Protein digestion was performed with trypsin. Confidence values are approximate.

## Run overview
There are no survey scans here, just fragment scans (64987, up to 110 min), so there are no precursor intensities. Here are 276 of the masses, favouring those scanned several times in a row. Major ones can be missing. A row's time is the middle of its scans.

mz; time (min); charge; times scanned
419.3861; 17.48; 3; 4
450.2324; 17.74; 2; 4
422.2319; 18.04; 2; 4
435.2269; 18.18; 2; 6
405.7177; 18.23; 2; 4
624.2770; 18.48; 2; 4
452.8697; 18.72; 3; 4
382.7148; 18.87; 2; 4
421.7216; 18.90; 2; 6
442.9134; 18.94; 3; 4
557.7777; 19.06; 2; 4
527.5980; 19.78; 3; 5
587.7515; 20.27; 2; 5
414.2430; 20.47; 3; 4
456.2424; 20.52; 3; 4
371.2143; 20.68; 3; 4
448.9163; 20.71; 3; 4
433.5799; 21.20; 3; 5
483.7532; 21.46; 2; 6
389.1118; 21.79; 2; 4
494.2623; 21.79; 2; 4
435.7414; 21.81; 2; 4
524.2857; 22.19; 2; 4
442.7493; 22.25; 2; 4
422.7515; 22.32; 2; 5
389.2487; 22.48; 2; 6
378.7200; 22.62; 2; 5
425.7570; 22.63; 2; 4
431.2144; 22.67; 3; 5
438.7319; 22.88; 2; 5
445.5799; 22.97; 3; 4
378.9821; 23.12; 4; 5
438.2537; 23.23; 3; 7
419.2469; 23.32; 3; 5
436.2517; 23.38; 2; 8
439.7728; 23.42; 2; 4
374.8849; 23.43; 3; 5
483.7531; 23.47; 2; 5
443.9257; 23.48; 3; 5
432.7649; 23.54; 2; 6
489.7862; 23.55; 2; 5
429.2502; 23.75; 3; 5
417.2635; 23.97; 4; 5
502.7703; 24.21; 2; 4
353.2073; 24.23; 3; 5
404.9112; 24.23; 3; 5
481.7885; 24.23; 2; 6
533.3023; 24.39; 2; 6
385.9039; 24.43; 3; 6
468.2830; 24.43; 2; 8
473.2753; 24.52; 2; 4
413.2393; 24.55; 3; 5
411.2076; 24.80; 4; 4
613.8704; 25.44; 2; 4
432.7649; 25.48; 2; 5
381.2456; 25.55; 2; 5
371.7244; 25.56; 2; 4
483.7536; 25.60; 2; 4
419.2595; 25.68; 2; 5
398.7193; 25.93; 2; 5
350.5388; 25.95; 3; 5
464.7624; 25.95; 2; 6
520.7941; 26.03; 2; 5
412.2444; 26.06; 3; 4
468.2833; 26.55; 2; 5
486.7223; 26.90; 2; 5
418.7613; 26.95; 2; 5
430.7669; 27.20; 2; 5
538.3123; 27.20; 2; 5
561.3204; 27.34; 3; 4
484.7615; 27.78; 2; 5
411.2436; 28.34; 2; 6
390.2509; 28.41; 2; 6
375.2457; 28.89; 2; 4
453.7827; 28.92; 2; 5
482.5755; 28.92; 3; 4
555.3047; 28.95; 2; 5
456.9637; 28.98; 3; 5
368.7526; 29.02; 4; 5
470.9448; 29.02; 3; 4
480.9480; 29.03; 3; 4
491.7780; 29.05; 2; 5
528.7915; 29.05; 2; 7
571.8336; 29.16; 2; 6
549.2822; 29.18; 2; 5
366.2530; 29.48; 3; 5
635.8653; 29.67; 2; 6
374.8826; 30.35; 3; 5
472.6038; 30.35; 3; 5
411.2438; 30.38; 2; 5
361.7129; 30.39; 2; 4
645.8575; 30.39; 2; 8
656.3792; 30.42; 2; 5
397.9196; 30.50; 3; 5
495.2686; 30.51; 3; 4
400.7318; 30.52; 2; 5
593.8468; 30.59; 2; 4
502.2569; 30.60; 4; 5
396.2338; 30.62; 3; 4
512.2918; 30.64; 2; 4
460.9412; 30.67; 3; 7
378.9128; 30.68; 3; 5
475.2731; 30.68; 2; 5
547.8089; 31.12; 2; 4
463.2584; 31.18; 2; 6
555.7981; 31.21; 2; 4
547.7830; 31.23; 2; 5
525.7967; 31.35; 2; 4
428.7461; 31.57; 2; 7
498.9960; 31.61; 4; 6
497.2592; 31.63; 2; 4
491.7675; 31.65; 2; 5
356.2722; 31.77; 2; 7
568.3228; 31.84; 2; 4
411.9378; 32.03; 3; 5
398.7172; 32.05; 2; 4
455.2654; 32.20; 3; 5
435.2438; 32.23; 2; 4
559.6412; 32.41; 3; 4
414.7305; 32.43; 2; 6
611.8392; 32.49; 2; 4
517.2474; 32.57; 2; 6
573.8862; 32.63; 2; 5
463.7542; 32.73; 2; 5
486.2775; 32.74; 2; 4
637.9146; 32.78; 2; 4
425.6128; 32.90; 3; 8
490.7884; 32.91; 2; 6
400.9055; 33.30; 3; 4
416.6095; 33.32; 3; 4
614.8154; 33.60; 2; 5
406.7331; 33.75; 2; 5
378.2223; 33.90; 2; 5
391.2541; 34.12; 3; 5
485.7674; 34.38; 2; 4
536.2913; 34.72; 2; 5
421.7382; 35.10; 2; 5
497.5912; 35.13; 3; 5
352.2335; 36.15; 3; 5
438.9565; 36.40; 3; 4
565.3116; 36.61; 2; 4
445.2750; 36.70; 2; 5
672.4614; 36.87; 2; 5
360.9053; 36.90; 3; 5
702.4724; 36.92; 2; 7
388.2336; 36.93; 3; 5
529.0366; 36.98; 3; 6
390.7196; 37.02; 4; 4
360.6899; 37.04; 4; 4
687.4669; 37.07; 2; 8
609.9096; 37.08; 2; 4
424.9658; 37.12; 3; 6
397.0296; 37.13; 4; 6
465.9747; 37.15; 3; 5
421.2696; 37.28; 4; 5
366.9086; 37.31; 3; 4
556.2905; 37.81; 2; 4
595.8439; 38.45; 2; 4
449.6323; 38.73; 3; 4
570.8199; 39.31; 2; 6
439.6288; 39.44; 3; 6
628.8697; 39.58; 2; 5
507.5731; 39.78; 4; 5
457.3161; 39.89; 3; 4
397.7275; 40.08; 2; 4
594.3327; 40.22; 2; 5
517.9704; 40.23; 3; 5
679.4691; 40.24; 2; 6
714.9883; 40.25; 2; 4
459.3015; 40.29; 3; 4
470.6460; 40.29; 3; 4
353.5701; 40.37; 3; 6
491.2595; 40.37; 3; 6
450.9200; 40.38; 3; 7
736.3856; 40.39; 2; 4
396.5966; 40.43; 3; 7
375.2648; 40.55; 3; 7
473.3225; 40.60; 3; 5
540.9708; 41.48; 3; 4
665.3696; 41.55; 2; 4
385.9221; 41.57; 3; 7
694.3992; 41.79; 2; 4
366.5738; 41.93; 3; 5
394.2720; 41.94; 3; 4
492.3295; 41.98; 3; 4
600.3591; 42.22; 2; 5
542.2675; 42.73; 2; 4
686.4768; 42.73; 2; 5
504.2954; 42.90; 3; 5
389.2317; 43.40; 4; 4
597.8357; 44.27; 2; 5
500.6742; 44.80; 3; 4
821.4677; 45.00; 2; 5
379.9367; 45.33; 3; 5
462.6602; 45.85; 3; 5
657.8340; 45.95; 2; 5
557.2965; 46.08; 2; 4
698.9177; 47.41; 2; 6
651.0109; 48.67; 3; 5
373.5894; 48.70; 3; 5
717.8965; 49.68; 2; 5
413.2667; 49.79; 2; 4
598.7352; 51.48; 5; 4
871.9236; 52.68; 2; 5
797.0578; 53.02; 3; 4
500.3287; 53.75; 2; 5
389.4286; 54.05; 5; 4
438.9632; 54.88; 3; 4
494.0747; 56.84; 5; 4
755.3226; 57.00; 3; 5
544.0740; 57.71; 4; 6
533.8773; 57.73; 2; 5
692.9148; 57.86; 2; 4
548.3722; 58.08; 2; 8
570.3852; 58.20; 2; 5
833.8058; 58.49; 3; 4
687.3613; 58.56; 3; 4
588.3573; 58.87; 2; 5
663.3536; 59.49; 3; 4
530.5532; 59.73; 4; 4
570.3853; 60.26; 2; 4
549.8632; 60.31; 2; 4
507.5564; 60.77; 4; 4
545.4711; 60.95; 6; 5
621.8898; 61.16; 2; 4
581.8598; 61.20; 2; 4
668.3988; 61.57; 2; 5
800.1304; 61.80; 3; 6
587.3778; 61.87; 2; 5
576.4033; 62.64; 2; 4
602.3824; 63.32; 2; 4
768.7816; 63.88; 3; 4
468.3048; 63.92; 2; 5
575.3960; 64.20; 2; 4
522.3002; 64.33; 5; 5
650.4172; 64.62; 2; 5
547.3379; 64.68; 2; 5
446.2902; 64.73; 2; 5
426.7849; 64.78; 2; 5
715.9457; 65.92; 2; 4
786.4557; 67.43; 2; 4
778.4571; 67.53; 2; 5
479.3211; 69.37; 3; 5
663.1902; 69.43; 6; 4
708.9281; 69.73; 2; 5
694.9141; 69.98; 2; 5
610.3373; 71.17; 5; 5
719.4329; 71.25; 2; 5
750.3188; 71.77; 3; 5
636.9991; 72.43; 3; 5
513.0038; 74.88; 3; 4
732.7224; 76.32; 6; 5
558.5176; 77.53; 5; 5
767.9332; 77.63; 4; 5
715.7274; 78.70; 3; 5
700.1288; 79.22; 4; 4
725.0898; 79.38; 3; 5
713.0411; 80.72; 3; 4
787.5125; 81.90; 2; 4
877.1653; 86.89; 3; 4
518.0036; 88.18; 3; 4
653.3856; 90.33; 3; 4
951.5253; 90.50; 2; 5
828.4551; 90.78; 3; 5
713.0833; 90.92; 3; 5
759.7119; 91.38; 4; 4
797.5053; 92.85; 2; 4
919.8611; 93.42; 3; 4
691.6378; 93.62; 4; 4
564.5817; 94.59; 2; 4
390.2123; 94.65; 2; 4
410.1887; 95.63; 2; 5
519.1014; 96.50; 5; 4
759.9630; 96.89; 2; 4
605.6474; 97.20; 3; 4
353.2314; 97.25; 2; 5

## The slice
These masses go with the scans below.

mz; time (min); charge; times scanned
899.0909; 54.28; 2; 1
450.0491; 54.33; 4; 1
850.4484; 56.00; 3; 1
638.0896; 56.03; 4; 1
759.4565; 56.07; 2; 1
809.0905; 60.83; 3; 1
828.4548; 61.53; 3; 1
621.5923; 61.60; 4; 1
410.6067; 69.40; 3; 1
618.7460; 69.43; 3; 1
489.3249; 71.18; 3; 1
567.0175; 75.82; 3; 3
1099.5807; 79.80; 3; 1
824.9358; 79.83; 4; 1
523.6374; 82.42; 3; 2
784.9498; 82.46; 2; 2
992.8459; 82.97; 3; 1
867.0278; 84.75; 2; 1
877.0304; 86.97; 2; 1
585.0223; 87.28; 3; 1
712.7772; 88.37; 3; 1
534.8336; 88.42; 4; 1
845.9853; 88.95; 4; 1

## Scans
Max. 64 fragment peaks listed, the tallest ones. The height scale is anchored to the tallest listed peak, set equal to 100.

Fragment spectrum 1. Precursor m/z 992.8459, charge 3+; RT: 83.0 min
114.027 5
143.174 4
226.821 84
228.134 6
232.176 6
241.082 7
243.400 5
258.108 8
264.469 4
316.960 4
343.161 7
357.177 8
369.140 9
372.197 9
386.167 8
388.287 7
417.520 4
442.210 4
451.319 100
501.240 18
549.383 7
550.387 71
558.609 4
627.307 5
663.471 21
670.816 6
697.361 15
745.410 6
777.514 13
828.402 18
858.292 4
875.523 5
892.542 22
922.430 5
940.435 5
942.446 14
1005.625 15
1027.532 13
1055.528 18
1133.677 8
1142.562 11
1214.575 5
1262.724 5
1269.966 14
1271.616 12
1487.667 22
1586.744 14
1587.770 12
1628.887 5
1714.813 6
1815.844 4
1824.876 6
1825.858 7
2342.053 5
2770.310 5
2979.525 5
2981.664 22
Ion assignments:
  228.134 int NL
  258.108 int QE
  343.161 int LDN
  357.177 int EVQ
  372.197 b3
  386.167 int QEQ
  442.210 int PVMN
  451.319 y1
  501.240 b4
  550.387 y2
  663.471 y3
  670.816 b12-18^2
  697.361 b6
  777.514 y4
  828.402 b7
  892.542 y5
  922.430 b16^2
  942.446 b8
  1005.625 y6
  1027.532 a9
  1055.528 b9
  1133.677 y7
  1142.562 b10
  1262.724 y8
  1487.667 b13
  1586.744 b14
  1714.813 b15
Sequence: TNREPVMNLSESEVQEQLDNLVK(tmtpro)
Estimated confidence: 0.99
Other possibilities: -

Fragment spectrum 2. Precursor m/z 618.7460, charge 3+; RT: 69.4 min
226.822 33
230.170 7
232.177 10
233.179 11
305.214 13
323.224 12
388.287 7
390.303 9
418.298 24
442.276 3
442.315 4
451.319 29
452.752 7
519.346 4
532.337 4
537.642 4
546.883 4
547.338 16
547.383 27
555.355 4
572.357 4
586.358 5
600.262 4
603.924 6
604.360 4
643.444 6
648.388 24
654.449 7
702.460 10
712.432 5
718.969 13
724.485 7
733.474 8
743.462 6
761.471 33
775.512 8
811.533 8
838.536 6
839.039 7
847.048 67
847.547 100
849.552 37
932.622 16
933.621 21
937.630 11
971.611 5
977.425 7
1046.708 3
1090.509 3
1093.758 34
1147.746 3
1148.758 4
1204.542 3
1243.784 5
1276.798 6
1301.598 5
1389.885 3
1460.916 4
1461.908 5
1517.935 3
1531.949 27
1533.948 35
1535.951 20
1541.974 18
Ion assignments:
  305.214 tag ion
  390.303 a1
  418.298 b1
  442.315 y2^2
  451.319 y1
  519.346 a2
  547.338 b2
  547.383 y4^2
  603.924 y5^2
  643.444 int PLK(tmtpro)
  648.388 b3
  654.449 y6^2
  702.460 b7^2
  718.969 y7^2
  733.474 a4
  743.462 b4-18
  761.471 b4
  971.611 b6
  1093.758 y4
Sequence: (tmtpro)-LETLPLK(tmtpro)K(tmtpro)
Estimated confidence: 0.99
Other possibilities: -

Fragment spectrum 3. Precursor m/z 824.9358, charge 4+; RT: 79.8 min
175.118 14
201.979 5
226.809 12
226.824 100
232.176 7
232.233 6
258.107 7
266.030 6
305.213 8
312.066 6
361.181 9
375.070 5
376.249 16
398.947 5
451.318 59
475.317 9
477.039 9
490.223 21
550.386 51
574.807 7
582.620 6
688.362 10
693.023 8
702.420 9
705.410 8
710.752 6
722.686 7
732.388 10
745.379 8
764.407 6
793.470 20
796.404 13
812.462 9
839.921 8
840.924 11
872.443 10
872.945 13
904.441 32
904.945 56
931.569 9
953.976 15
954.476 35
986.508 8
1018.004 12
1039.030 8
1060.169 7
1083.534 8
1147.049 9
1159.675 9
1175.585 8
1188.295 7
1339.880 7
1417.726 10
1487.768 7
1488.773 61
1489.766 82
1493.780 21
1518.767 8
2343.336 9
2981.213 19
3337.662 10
Ion assignments:
  305.213 tag ion
  451.318 y1
  550.386 y2
  574.807 b7^2
  688.362 b9^2
  796.404 b11^2
  839.921 b12^2
  904.441 b13^2
  904.945 b13^2 M+1
  953.976 b14^2
  1018.004 b15^2
Sequence: (tmtpro)-TNREPVM(ox)NLSESEVQEQLDNLVK(tmtpro)
Estimated confidence: 0.90
Other possibilities: -
Another precursor seems to contribute: (tmtpro)-AVETLILDEADR, 2+, precursor 824.96. Ions: y1 175.118, y3 361.181, b2 475.317, y4 490.223, b4 705.410, b6 931.569

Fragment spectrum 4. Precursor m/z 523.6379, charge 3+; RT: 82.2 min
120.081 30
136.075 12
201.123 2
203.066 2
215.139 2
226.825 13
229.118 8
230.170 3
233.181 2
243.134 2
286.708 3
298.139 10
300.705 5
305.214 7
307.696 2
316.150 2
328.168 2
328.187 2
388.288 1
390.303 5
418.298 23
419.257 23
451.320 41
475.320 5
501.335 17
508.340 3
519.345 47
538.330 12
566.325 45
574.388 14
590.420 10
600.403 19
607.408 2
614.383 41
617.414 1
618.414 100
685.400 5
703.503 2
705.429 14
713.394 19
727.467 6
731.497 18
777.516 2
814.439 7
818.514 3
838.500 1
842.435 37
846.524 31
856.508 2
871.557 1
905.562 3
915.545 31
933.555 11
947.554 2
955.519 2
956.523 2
Ion assignments:
  120.081 imm F
  136.075 imm Y
  305.214 tag ion
  307.696 y2^2
  419.257 b1
  451.320 y1
  538.330 a2
  566.325 b2
  614.383 y2
  685.400 a3
  713.394 b3
  727.467 y3
  814.439 a4
  838.500 y4-18
  842.435 b4
  856.508 y4
  955.519 b5
  956.523 b5 M+1
Sequence: (tmtpro)-NFFEIYK(tmtpro)
Estimated confidence: 0.99
Other possibilities: -

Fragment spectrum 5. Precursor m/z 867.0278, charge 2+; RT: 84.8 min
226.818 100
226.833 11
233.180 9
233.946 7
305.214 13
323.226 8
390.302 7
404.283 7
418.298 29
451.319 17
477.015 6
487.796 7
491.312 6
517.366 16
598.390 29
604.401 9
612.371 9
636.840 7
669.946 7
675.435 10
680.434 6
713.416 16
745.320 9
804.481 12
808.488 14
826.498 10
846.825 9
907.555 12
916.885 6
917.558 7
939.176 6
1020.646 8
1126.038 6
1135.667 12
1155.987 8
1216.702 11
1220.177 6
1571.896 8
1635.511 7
Ion assignments:
  305.214 tag ion
  390.302 a1
  418.298 b1
  451.319 y1
  517.366 b2
  598.390 y2
  680.434 b3
  713.416 y3
  808.488 b5
  826.498 y4
  907.555 b6
  1020.646 b7
  1135.667 b8
  1216.702 y8
Sequence: (tmtpro)-LVYGAVLN(deam)FK(tmtpro)
Estimated confidence: 0.99
Other possibilities: -

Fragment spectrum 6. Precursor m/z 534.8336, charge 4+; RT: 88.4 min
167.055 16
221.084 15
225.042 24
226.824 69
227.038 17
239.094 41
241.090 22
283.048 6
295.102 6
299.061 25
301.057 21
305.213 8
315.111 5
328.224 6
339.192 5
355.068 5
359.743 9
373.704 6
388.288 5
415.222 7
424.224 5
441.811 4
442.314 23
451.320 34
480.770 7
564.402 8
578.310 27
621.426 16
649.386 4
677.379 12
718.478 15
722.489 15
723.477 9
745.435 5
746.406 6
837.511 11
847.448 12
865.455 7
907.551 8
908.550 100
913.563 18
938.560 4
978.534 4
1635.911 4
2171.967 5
Ion assignments:
  305.213 tag ion
  328.224 int TLL
  359.743 y4^2
  451.320 y1
  564.402 y2
  578.310 b3
  621.426 y3
  649.386 a4
  677.379 b4
  718.478 y4
  746.406 b5-18
  847.448 b6-18
  865.455 b6
  978.534 b7
Sequence: (tmtpro)-DTGVSTLLLITPGIK(tmtpro)
Estimated confidence: 0.99
Other possibilities: -

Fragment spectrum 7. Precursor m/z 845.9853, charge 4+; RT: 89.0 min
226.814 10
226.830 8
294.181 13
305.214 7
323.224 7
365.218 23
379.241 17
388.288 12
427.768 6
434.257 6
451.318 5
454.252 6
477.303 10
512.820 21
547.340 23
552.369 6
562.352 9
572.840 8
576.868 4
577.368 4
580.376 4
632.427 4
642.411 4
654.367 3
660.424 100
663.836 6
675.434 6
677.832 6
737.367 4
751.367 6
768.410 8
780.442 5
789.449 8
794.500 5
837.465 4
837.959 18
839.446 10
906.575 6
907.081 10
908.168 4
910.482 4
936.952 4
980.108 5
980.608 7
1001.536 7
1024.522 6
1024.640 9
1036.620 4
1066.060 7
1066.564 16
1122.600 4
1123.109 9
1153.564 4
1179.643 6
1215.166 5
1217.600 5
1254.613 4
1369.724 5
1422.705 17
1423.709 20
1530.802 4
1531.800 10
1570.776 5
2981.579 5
Ion assignments:
  294.181 int PPV
  305.214 tag ion
  365.218 int PPVA
  434.257 b1
  454.252 y4
  547.340 b2
  632.427 a3
  642.411 b3-18
  654.367 y6
  660.424 b3
  675.434 int LEK(tmtpro)
  768.410 y7
  839.446 y8
  906.575 b11^2
  907.081 b11^2 M+1
  910.482 y9
  980.108 b12^2
  980.608 b12^2 M+1
  1001.536 y16^2
  1024.522 y10
  1024.640 b7
  1066.060 y17^2
  1066.564 y17^2 M+1
  1122.600 y18^2
  1123.109 y18^2 M+1
  1153.564 y11
  1254.613 y12
  1422.705 y14
  1423.709 y14 M+1
Sequence: (tmtpro)-ELLPPVALLEK(tmtpro)FPATENAANTVAHAR
Estimated confidence: 0.99
Other possibilities: -

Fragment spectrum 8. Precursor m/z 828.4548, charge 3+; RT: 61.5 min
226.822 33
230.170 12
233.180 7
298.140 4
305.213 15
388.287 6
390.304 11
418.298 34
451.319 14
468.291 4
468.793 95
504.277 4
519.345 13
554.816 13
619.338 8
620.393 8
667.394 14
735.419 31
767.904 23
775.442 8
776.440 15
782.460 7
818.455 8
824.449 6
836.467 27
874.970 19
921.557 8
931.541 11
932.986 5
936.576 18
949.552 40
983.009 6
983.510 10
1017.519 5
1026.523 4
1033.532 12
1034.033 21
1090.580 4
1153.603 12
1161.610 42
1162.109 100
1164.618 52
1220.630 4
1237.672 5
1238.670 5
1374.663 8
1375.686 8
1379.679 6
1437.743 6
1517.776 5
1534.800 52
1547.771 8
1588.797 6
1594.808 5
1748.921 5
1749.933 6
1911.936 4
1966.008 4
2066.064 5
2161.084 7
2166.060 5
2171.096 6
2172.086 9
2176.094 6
Ion assignments:
  298.140 int PAE
  305.213 tag ion
  390.304 a1
  418.298 b1
  451.319 y1
  468.793 y5^2
  519.345 b2
  554.816 y7^2
  619.338 y8^2
  620.393 b3
  667.394 y3
  735.419 b4
  767.904 y11^2
  818.455 b5-18
  824.449 y12^2
  836.467 b5
  874.970 y13^2
  921.557 a6
  931.541 b6-18
  936.576 y5
  949.552 b6
  983.009 y15^2
  983.510 y15^2 M+1
  1033.532 y16^2
  1034.033 y16^2 M+1
  1237.672 y8
  1238.670 y8 M+1
  1437.743 y10
  1517.776 y11-17
  1534.800 y11
  1547.771 b12
  1748.921 y13
  1749.933 y13 M+1
  2066.064 y16
Sequence: (tmtpro)-LTTDTLPAEEGDLRSEK(tmtpro)
Estimated confidence: 0.99
Other possibilities: -

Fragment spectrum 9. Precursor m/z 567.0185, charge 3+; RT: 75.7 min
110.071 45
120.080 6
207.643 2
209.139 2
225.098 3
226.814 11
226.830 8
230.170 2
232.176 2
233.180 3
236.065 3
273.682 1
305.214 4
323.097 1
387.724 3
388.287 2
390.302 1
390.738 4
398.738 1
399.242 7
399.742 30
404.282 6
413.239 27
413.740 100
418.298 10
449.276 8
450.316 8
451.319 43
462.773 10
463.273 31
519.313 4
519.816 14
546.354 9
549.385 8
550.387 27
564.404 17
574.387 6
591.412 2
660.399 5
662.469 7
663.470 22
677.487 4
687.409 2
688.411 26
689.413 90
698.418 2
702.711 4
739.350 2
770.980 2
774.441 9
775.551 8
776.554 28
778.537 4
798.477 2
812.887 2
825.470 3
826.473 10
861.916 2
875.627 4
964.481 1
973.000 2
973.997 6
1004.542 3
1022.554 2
Ion assignments:
  120.080 imm F
  305.214 tag ion
  390.302 a1
  418.298 b1
  451.319 y1
  546.354 b2
  564.404 y2
  660.399 b3
  677.487 y3
  774.441 b4
  778.537 y4
  1004.542 b6-18
  1022.554 b6
Sequence: (tmtpro)-LQNNFTIIK(tmtpro)
Estimated confidence: 0.99
Other possibilities: -
Another precursor seems to contribute: (tmtpro)-VGLDHVLLVK(tmtpro), 3+, precursor 567.70. Ions: y2 550.387, b3 574.387, y3 663.470, b4 689.413, y4 776.554, b5 826.473, y5 875.627

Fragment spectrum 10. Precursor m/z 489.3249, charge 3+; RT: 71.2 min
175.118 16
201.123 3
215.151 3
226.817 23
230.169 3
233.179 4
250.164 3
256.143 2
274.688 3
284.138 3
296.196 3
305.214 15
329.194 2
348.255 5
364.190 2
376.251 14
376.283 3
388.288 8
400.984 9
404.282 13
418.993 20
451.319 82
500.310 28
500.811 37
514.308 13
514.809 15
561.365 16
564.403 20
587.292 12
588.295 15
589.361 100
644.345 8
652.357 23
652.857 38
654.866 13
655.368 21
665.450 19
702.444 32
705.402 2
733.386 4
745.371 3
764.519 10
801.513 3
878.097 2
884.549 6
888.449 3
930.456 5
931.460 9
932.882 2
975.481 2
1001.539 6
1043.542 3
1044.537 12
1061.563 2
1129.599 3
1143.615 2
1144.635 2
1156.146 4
Ion assignments:
  201.123 int VT
  305.214 tag ion
  348.255 a1
  376.251 b1
  451.319 y1
  561.365 a3
  564.403 y2
  589.361 b3
  665.450 y3
  702.444 b4
  764.519 y4
  801.513 b5
  884.549 b6-18
Sequence: (tmtpro)-ANVIVTLK(tmtpro)
Estimated confidence: 0.99
Other possibilities: -

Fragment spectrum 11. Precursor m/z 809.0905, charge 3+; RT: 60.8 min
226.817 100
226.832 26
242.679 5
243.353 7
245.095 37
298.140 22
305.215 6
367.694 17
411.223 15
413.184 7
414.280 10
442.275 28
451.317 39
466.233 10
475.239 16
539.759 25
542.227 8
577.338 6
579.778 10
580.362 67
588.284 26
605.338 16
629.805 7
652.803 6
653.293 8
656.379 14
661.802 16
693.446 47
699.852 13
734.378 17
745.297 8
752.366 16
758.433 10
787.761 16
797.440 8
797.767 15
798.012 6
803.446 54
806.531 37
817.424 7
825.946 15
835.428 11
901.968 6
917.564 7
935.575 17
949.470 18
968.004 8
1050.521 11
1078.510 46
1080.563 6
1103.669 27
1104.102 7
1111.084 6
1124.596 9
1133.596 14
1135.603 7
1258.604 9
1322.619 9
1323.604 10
Ion assignments:
  245.095 int PM(ox)
  298.140 int PAE
  305.215 tag ion
  367.694 b3^2
  411.223 int PAEL
  413.184 int PM(ox)PA
  414.280 a1
  442.275 b1
  451.317 y1
  466.233 b5-18^2
  475.239 b5^2
  539.759 b6^2
  542.227 int PM(ox)PAE
  577.338 a2
  579.778 b7-17^2
  580.362 y2
  588.284 b7^2
  605.338 b2
  652.803 b8-18^2
  653.293 b8-17^2
  661.802 b8^2
  693.446 y3
  734.378 b3
  787.761 parent-64^3
  806.531 y4
  817.424 b4-18
  835.428 b4
  901.968 y13-18^2
  917.564 y5-18
  935.575 y5
  949.470 b5
  1050.521 a6
  1078.510 b6
  1103.669 y7
  1258.604 b8-64
Sequence: (tmtpro)-HYETNEPM(ox)PAELIEK(tmtpro)
Estimated confidence: 0.99
Other possibilities: -

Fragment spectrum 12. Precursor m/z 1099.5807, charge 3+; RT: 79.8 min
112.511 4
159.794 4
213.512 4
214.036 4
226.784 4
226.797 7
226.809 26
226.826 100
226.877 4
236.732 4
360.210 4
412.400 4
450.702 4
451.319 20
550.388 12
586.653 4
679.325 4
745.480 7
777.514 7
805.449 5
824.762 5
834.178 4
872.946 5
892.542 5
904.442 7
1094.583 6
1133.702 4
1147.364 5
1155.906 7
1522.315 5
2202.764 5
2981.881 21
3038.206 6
The same neutral mass as scan 3, at another charge and at about the same time. The peaks in common include scan 3's b13^2, y1 and y2.
Ion assignments:
  451.319 y1
  550.388 y2
  777.514 y4
  805.449 b4
  892.542 y5
  904.442 b13^2
Sequence: (tmtpro)-TNREPVM(ox)NLSESEVQEQLDNLVK(tmtpro)
Estimated confidence: 0.90
Other possibilities: -

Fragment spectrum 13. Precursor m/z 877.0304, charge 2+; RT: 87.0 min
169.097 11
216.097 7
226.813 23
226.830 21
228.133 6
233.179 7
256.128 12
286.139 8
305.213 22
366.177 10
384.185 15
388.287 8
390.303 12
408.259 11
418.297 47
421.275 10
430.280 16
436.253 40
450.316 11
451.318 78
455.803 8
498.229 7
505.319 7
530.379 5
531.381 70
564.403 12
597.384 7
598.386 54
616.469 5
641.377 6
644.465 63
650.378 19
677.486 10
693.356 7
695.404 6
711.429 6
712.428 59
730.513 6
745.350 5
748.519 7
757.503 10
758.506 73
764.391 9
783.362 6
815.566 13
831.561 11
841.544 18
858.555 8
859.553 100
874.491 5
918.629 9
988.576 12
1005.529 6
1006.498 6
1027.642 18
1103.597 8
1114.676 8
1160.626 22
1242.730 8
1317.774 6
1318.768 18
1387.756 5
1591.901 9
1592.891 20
Ion assignments:
  305.213 tag ion
  408.259 a1
  430.280 y5-17^2
  436.253 b1
  451.318 y1
  564.403 y2
  677.486 y3
  693.356 b4
  730.513 y4-18
  748.519 y4
  764.391 b5
  859.553 y5-17
  1005.529 b7
Sequence: (tmtpro)-MGAEAIQALLK(tmtpro)
Estimated confidence: 0.99
Other possibilities: -
Another precursor seems to contribute: (tmtpro)-ILINTPASQGGIGDLYNFK(tmtpro), 3+, precursor 877.17. Ions: b2 531.381, y2 598.386, b3 644.465, y3 712.428, b4 758.506, y5 988.576, b7 1027.642, y6 1103.597, b8 1114.676, y7 1160.626, b9 1242.730, y10 1387.756

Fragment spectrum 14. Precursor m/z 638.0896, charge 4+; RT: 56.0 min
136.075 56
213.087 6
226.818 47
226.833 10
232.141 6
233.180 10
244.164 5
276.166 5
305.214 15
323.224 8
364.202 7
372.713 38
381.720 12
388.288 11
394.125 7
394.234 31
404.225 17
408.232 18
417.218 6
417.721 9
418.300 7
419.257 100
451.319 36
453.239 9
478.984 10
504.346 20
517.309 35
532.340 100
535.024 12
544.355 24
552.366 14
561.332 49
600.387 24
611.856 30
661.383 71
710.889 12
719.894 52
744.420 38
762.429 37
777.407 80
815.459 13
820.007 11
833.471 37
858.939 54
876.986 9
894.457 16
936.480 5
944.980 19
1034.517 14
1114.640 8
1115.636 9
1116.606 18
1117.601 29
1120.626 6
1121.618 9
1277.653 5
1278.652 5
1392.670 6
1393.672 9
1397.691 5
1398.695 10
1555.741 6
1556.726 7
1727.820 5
Ion assignments:
  136.075 imm Y
  276.166 y2
  305.214 tag ion
  394.125 int YDD
  404.225 y3
  419.257 b1
  504.346 a2
  517.309 y4
  532.340 b2
  561.332 y7^2
  611.856 y8^2
  661.383 b3
  710.889 y10-18^2
  719.894 y10^2
  744.420 b4-18
  762.429 b4
  777.407 y11^2
  815.459 b5-18
  833.471 b5
  858.939 y12^2
  894.457 y13^2
  944.980 y14^2
Sequence: (tmtpro)-NIETAYDDTTGK(tmtpro)DIQTR
Estimated confidence: 0.99
Other possibilities: -

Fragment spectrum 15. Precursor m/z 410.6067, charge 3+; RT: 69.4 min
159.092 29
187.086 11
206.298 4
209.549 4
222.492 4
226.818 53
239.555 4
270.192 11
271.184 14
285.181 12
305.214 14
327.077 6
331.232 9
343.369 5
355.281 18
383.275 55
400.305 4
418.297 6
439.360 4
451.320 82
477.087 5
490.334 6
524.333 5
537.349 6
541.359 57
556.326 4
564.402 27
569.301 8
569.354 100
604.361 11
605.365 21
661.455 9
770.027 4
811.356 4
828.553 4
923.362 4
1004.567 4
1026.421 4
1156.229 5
Ion assignments:
  159.092 imm W
  270.192 b2
  285.181 b4^2
  305.214 tag ion
  331.232 y3^2
  355.281 a3
  383.275 b3
  451.320 y1
  537.349 y6^2
  541.359 a4
  564.402 y2
  569.354 b4
  661.455 y3
Sequence: RLLWPIK(tmtpro)
Estimated confidence: 0.99
Other possibilities: -

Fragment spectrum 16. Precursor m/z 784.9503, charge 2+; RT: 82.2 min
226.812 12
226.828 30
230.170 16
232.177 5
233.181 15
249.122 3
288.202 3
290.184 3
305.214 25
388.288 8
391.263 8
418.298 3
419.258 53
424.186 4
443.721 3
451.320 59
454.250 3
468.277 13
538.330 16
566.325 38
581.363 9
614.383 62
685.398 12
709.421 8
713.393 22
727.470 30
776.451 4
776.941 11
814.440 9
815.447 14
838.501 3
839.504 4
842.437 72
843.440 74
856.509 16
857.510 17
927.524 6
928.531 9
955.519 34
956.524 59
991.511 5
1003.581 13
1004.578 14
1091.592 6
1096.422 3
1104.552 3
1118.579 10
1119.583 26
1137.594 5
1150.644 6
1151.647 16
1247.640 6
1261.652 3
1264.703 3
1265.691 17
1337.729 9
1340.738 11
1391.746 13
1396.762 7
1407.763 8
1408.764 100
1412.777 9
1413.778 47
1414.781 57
Same neutral mass as scan 4, in a different charge state and at about the same time. The peaks in common include that scan's b2, b3, b4, b5, y1, y2, y3 and y4.
Ion assignments:
  305.214 tag ion
  391.263 a1
  419.258 b1
  424.186 int FFE
  451.320 y1
  538.330 a2
  566.325 b2
  614.383 y2
  685.398 a3
  713.393 b3
  727.470 y3
  814.440 a4
  838.501 y4-18
  842.437 b4
  843.440 b4 M+1
  856.509 y4
  857.510 y4 M+1
  927.524 a5
  955.519 b5
  1003.581 y5
  1004.578 y5 M+1
  1118.579 b6
  1150.644 y6
Sequence: (tmtpro)-NFFEIYK(tmtpro)
Estimated confidence: 0.99
Other possibilities: -

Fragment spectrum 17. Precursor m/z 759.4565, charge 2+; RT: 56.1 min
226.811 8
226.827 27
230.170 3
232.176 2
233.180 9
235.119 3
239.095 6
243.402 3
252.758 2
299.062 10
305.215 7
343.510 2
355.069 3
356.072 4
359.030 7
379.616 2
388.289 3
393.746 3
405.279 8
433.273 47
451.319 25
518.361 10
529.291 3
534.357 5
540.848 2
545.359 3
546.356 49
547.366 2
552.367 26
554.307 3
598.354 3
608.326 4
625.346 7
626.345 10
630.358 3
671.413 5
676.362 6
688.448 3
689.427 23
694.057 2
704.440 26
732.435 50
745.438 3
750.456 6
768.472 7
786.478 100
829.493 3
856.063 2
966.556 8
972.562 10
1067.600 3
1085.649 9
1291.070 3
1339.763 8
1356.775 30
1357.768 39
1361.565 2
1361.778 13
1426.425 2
Ion assignments:
  235.119 int PH
  305.215 tag ion
  393.746 y4^2
  405.279 a1
  433.273 b1
  451.319 y1
  518.361 a2
  534.357 y2-18
  546.356 b2
  552.367 y2
  671.413 y3-18
  689.427 y3
  704.440 a3
  732.435 b3
  750.456 parent-18^2
  768.472 y4-18
  786.478 y4
  829.493 b4
  966.556 b5
  972.562 y5
  1067.600 b6
  1085.649 y6
Sequence: (tmtpro)-QLWPHTK(tmtpro)
Estimated confidence: 0.99
Other possibilities: -

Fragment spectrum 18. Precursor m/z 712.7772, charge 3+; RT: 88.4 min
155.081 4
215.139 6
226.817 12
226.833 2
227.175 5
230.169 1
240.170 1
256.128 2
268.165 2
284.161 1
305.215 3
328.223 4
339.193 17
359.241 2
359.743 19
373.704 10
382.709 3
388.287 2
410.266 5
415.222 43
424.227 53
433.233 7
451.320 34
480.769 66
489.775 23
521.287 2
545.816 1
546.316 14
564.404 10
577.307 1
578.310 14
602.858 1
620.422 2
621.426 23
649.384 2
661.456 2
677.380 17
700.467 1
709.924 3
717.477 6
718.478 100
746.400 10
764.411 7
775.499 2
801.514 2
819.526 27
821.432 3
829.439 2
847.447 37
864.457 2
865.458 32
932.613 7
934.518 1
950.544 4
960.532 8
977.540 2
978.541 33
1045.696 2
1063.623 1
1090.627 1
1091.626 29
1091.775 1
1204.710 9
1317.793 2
Same neutral mass as scan 6, at another charge and at about the same time. The peaks in common include scan 6's b4, b6, b7, y1, y2, y3, y4 and y4^2.
Ion assignments:
  155.081 int PG
  215.139 int TL
  227.175 int LL
  256.128 int TPG
  268.165 int PGI
  305.215 tag ion
  328.223 int TLL
  359.743 y4^2
  410.266 y5^2
  451.320 y1
  521.287 b2
  564.404 y2
  578.310 b3
  621.426 y3
  649.384 a4
  677.380 b4
  700.467 y4-18
  718.478 y4
  746.400 b5-18
  764.411 b5
  801.514 y5-18
  819.526 y5
  847.447 b6-18
  865.458 b6
  932.613 y6
  950.544 a7
  960.532 b7-18
  978.541 b7
  1045.696 y7
  1091.626 b8
  1204.710 b9
  1317.793 b10
Sequence: (tmtpro)-DTGVSTLLLITPGIK(tmtpro)
Estimated confidence: 0.99
Other possibilities: -

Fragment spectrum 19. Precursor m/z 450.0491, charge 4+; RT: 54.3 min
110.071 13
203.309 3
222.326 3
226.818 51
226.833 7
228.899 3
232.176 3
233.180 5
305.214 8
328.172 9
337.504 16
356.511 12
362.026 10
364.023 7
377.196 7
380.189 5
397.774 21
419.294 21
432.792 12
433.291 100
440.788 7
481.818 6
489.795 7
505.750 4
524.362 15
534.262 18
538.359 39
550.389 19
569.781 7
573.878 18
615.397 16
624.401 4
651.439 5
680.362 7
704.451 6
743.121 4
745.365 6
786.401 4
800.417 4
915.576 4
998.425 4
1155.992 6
Ion assignments:
  305.214 tag ion
  397.774 b2^2
  433.291 b3^2
  481.818 b4^2
  538.359 b5^2
  550.389 y2
  573.878 b6^2
  615.397 b7-18^2
  624.401 b7^2
  651.439 y3
  915.576 y6-17
Sequence: (tmtpro)-GK(tmtpro)APLATVK(tmtpro)
Estimated confidence: 0.99
Other possibilities: -

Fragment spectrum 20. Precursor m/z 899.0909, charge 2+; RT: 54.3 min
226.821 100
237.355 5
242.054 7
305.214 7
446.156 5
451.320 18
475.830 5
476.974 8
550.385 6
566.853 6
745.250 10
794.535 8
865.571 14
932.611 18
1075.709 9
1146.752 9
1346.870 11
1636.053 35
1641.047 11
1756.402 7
Ion assignments:
  305.214 tag ion
  451.320 y1
  550.385 y2
  794.535 b2
  865.571 b3
  932.611 y6
  1075.709 b5
  1146.752 b6
  1346.870 b8
Sequence: (tmtpro)-GK(tmtpro)APLATVK(tmtpro)
Estimated confidence: 0.99
Other possibilities: -

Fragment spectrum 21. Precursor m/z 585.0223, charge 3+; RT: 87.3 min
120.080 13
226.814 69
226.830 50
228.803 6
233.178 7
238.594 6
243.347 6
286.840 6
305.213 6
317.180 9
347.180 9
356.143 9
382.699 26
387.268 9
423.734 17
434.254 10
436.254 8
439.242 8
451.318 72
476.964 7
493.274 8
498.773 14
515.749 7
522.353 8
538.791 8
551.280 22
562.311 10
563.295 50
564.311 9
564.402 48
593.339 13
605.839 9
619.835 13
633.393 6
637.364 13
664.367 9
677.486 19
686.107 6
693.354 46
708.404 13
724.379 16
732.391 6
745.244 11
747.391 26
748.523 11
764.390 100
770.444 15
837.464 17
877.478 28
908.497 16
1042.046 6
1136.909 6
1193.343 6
The same neutral mass as scan 13, in a different charge state and at about the same time. Recurring here: scan 13's b1, b4, b5, y1, y2, y3 and y4.
Ion assignments:
  305.213 tag ion
  436.254 b1
  451.318 y1
  493.274 b2
  564.311 b3
  564.402 y2
  677.486 y3
  693.354 b4
  748.523 y4
  764.390 b5
  877.478 b6
Sequence: (tmtpro)-MGAEAIQALLK(tmtpro)
Estimated confidence: 0.99
Other possibilities: -

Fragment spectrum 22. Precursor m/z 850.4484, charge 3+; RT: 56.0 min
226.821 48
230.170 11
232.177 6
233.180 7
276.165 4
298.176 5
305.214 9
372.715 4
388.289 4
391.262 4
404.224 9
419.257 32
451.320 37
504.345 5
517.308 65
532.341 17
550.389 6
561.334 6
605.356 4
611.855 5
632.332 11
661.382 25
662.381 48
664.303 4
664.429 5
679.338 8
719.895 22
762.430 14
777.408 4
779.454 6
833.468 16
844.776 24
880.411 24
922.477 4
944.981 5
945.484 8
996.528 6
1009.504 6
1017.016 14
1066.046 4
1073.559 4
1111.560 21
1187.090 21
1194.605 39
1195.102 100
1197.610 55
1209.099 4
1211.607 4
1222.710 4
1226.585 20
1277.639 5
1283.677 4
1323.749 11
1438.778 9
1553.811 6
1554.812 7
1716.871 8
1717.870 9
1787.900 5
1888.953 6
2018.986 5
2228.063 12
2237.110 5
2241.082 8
The same neutral mass as scan 14, at another charge and at about the same time. Recurring here: scan 14's y2, y3, y4, y7^2, y8^2, y10^2, y11^2 and y14^2.
Ion assignments:
  276.165 y2
  305.214 tag ion
  391.262 a1
  404.224 y3
  419.257 b1
  504.345 a2
  517.308 y4
  532.341 b2
  561.334 y7^2
  605.356 int GK(tmtpro)D
  611.855 y8^2
  632.332 y5
  661.382 b3
  662.381 y9^2
  719.895 y10^2
  762.430 b4
  777.408 y11^2
  833.468 b5
  844.776 parent-17^3
  944.981 y14^2
  945.484 y14^2 M+1
  996.528 b6
  1009.504 y15^2
  1017.016 b13^2
  1066.046 y16^2
  1073.559 b14^2
  1111.560 b7
  1222.710 y8
  1226.585 b8
  1323.749 y9
  1438.778 y10
  1553.811 y11
  1554.812 y11 M+1
  1716.871 y12
  1717.870 y12 M+1
  1787.900 y13
  1888.953 y14
Sequence: (tmtpro)-NIETAYDDTTGK(tmtpro)DIQTR
Estimated confidence: 0.99
Other possibilities: -

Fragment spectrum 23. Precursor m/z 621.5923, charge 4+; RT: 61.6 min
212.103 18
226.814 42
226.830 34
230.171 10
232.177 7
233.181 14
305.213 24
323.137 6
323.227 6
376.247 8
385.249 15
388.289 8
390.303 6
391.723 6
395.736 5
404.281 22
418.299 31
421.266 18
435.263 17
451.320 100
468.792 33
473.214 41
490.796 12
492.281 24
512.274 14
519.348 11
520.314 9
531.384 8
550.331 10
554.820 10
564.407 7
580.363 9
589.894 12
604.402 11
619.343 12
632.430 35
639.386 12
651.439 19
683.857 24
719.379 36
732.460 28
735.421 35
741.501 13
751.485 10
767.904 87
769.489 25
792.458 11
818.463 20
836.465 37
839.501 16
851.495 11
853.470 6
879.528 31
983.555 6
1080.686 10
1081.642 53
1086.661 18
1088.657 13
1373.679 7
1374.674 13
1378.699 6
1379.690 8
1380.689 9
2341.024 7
Same neutral mass as scan 8, at another charge and at about the same time. Recurring here: scan 8's b2, b4, b5, y1, y5^2, y7^2, y8^2 and y11^2.
Ion assignments:
  305.213 tag ion
  390.303 a1
  418.299 b1
  451.320 y1
  468.792 y5^2
  512.274 y11^3
  519.348 b2
  554.820 y7^2
  580.363 y2
  619.343 y8^2
  683.857 y9^2
  719.379 y10^2
  735.421 b4
  767.904 y11^2
  818.463 b5-18
  836.465 b5
Sequence: (tmtpro)-LTTDTLPAEEGDLRSEK(tmtpro)
Estimated confidence: 0.99
Other possibilities: -
Another precursor seems to contribute: (tmtpro)-LVSAGHNPMSIK(tmtpro), 3+, precursor 621.36. Ions: y2 564.407, b3 604.402, y3 651.439, b5 732.460, y5 879.528, b7 983.555

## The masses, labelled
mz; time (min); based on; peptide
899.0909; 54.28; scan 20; (tmtpro)-GK(tmtpro)APLATVK(tmtpro)
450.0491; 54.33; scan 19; (tmtpro)-GK(tmtpro)APLATVK(tmtpro)
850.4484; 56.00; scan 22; (tmtpro)-NIETAYDDTTGK(tmtpro)DIQTR
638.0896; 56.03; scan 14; (tmtpro)-NIETAYDDTTGK(tmtpro)DIQTR
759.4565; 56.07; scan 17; (tmtpro)-QLWPHTK(tmtpro)
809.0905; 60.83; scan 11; (tmtpro)-HYETNEPM(ox)PAELIEK(tmtpro)
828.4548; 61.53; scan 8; (tmtpro)-LTTDTLPAEEGDLRSEK(tmtpro)
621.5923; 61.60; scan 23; (tmtpro)-LTTDTLPAEEGDLRSEK(tmtpro)
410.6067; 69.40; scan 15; RLLWPIK(tmtpro)
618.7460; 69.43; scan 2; (tmtpro)-LETLPLK(tmtpro)K(tmtpro)
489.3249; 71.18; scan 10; (tmtpro)-ANVIVTLK(tmtpro)
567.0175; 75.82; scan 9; (tmtpro)-LQNNFTIIK(tmtpro)
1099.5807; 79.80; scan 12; (tmtpro)-TNREPVM(ox)NLSESEVQEQLDNLVK(tmtpro)
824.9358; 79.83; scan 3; (tmtpro)-TNREPVM(ox)NLSESEVQEQLDNLVK(tmtpro)
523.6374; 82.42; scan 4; (tmtpro)-NFFEIYK(tmtpro)
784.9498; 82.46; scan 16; (tmtpro)-NFFEIYK(tmtpro)
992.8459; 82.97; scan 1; TNREPVMNLSESEVQEQLDNLVK(tmtpro)
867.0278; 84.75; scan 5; (tmtpro)-LVYGAVLN(deam)FK(tmtpro)
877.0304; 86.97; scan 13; (tmtpro)-MGAEAIQALLK(tmtpro)
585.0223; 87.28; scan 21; (tmtpro)-MGAEAIQALLK(tmtpro)
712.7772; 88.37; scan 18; (tmtpro)-DTGVSTLLLITPGIK(tmtpro)
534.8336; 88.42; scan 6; (tmtpro)-DTGVSTLLLITPGIK(tmtpro)
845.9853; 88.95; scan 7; (tmtpro)-ELLPPVALLEK(tmtpro)FPATENAANTVAHAR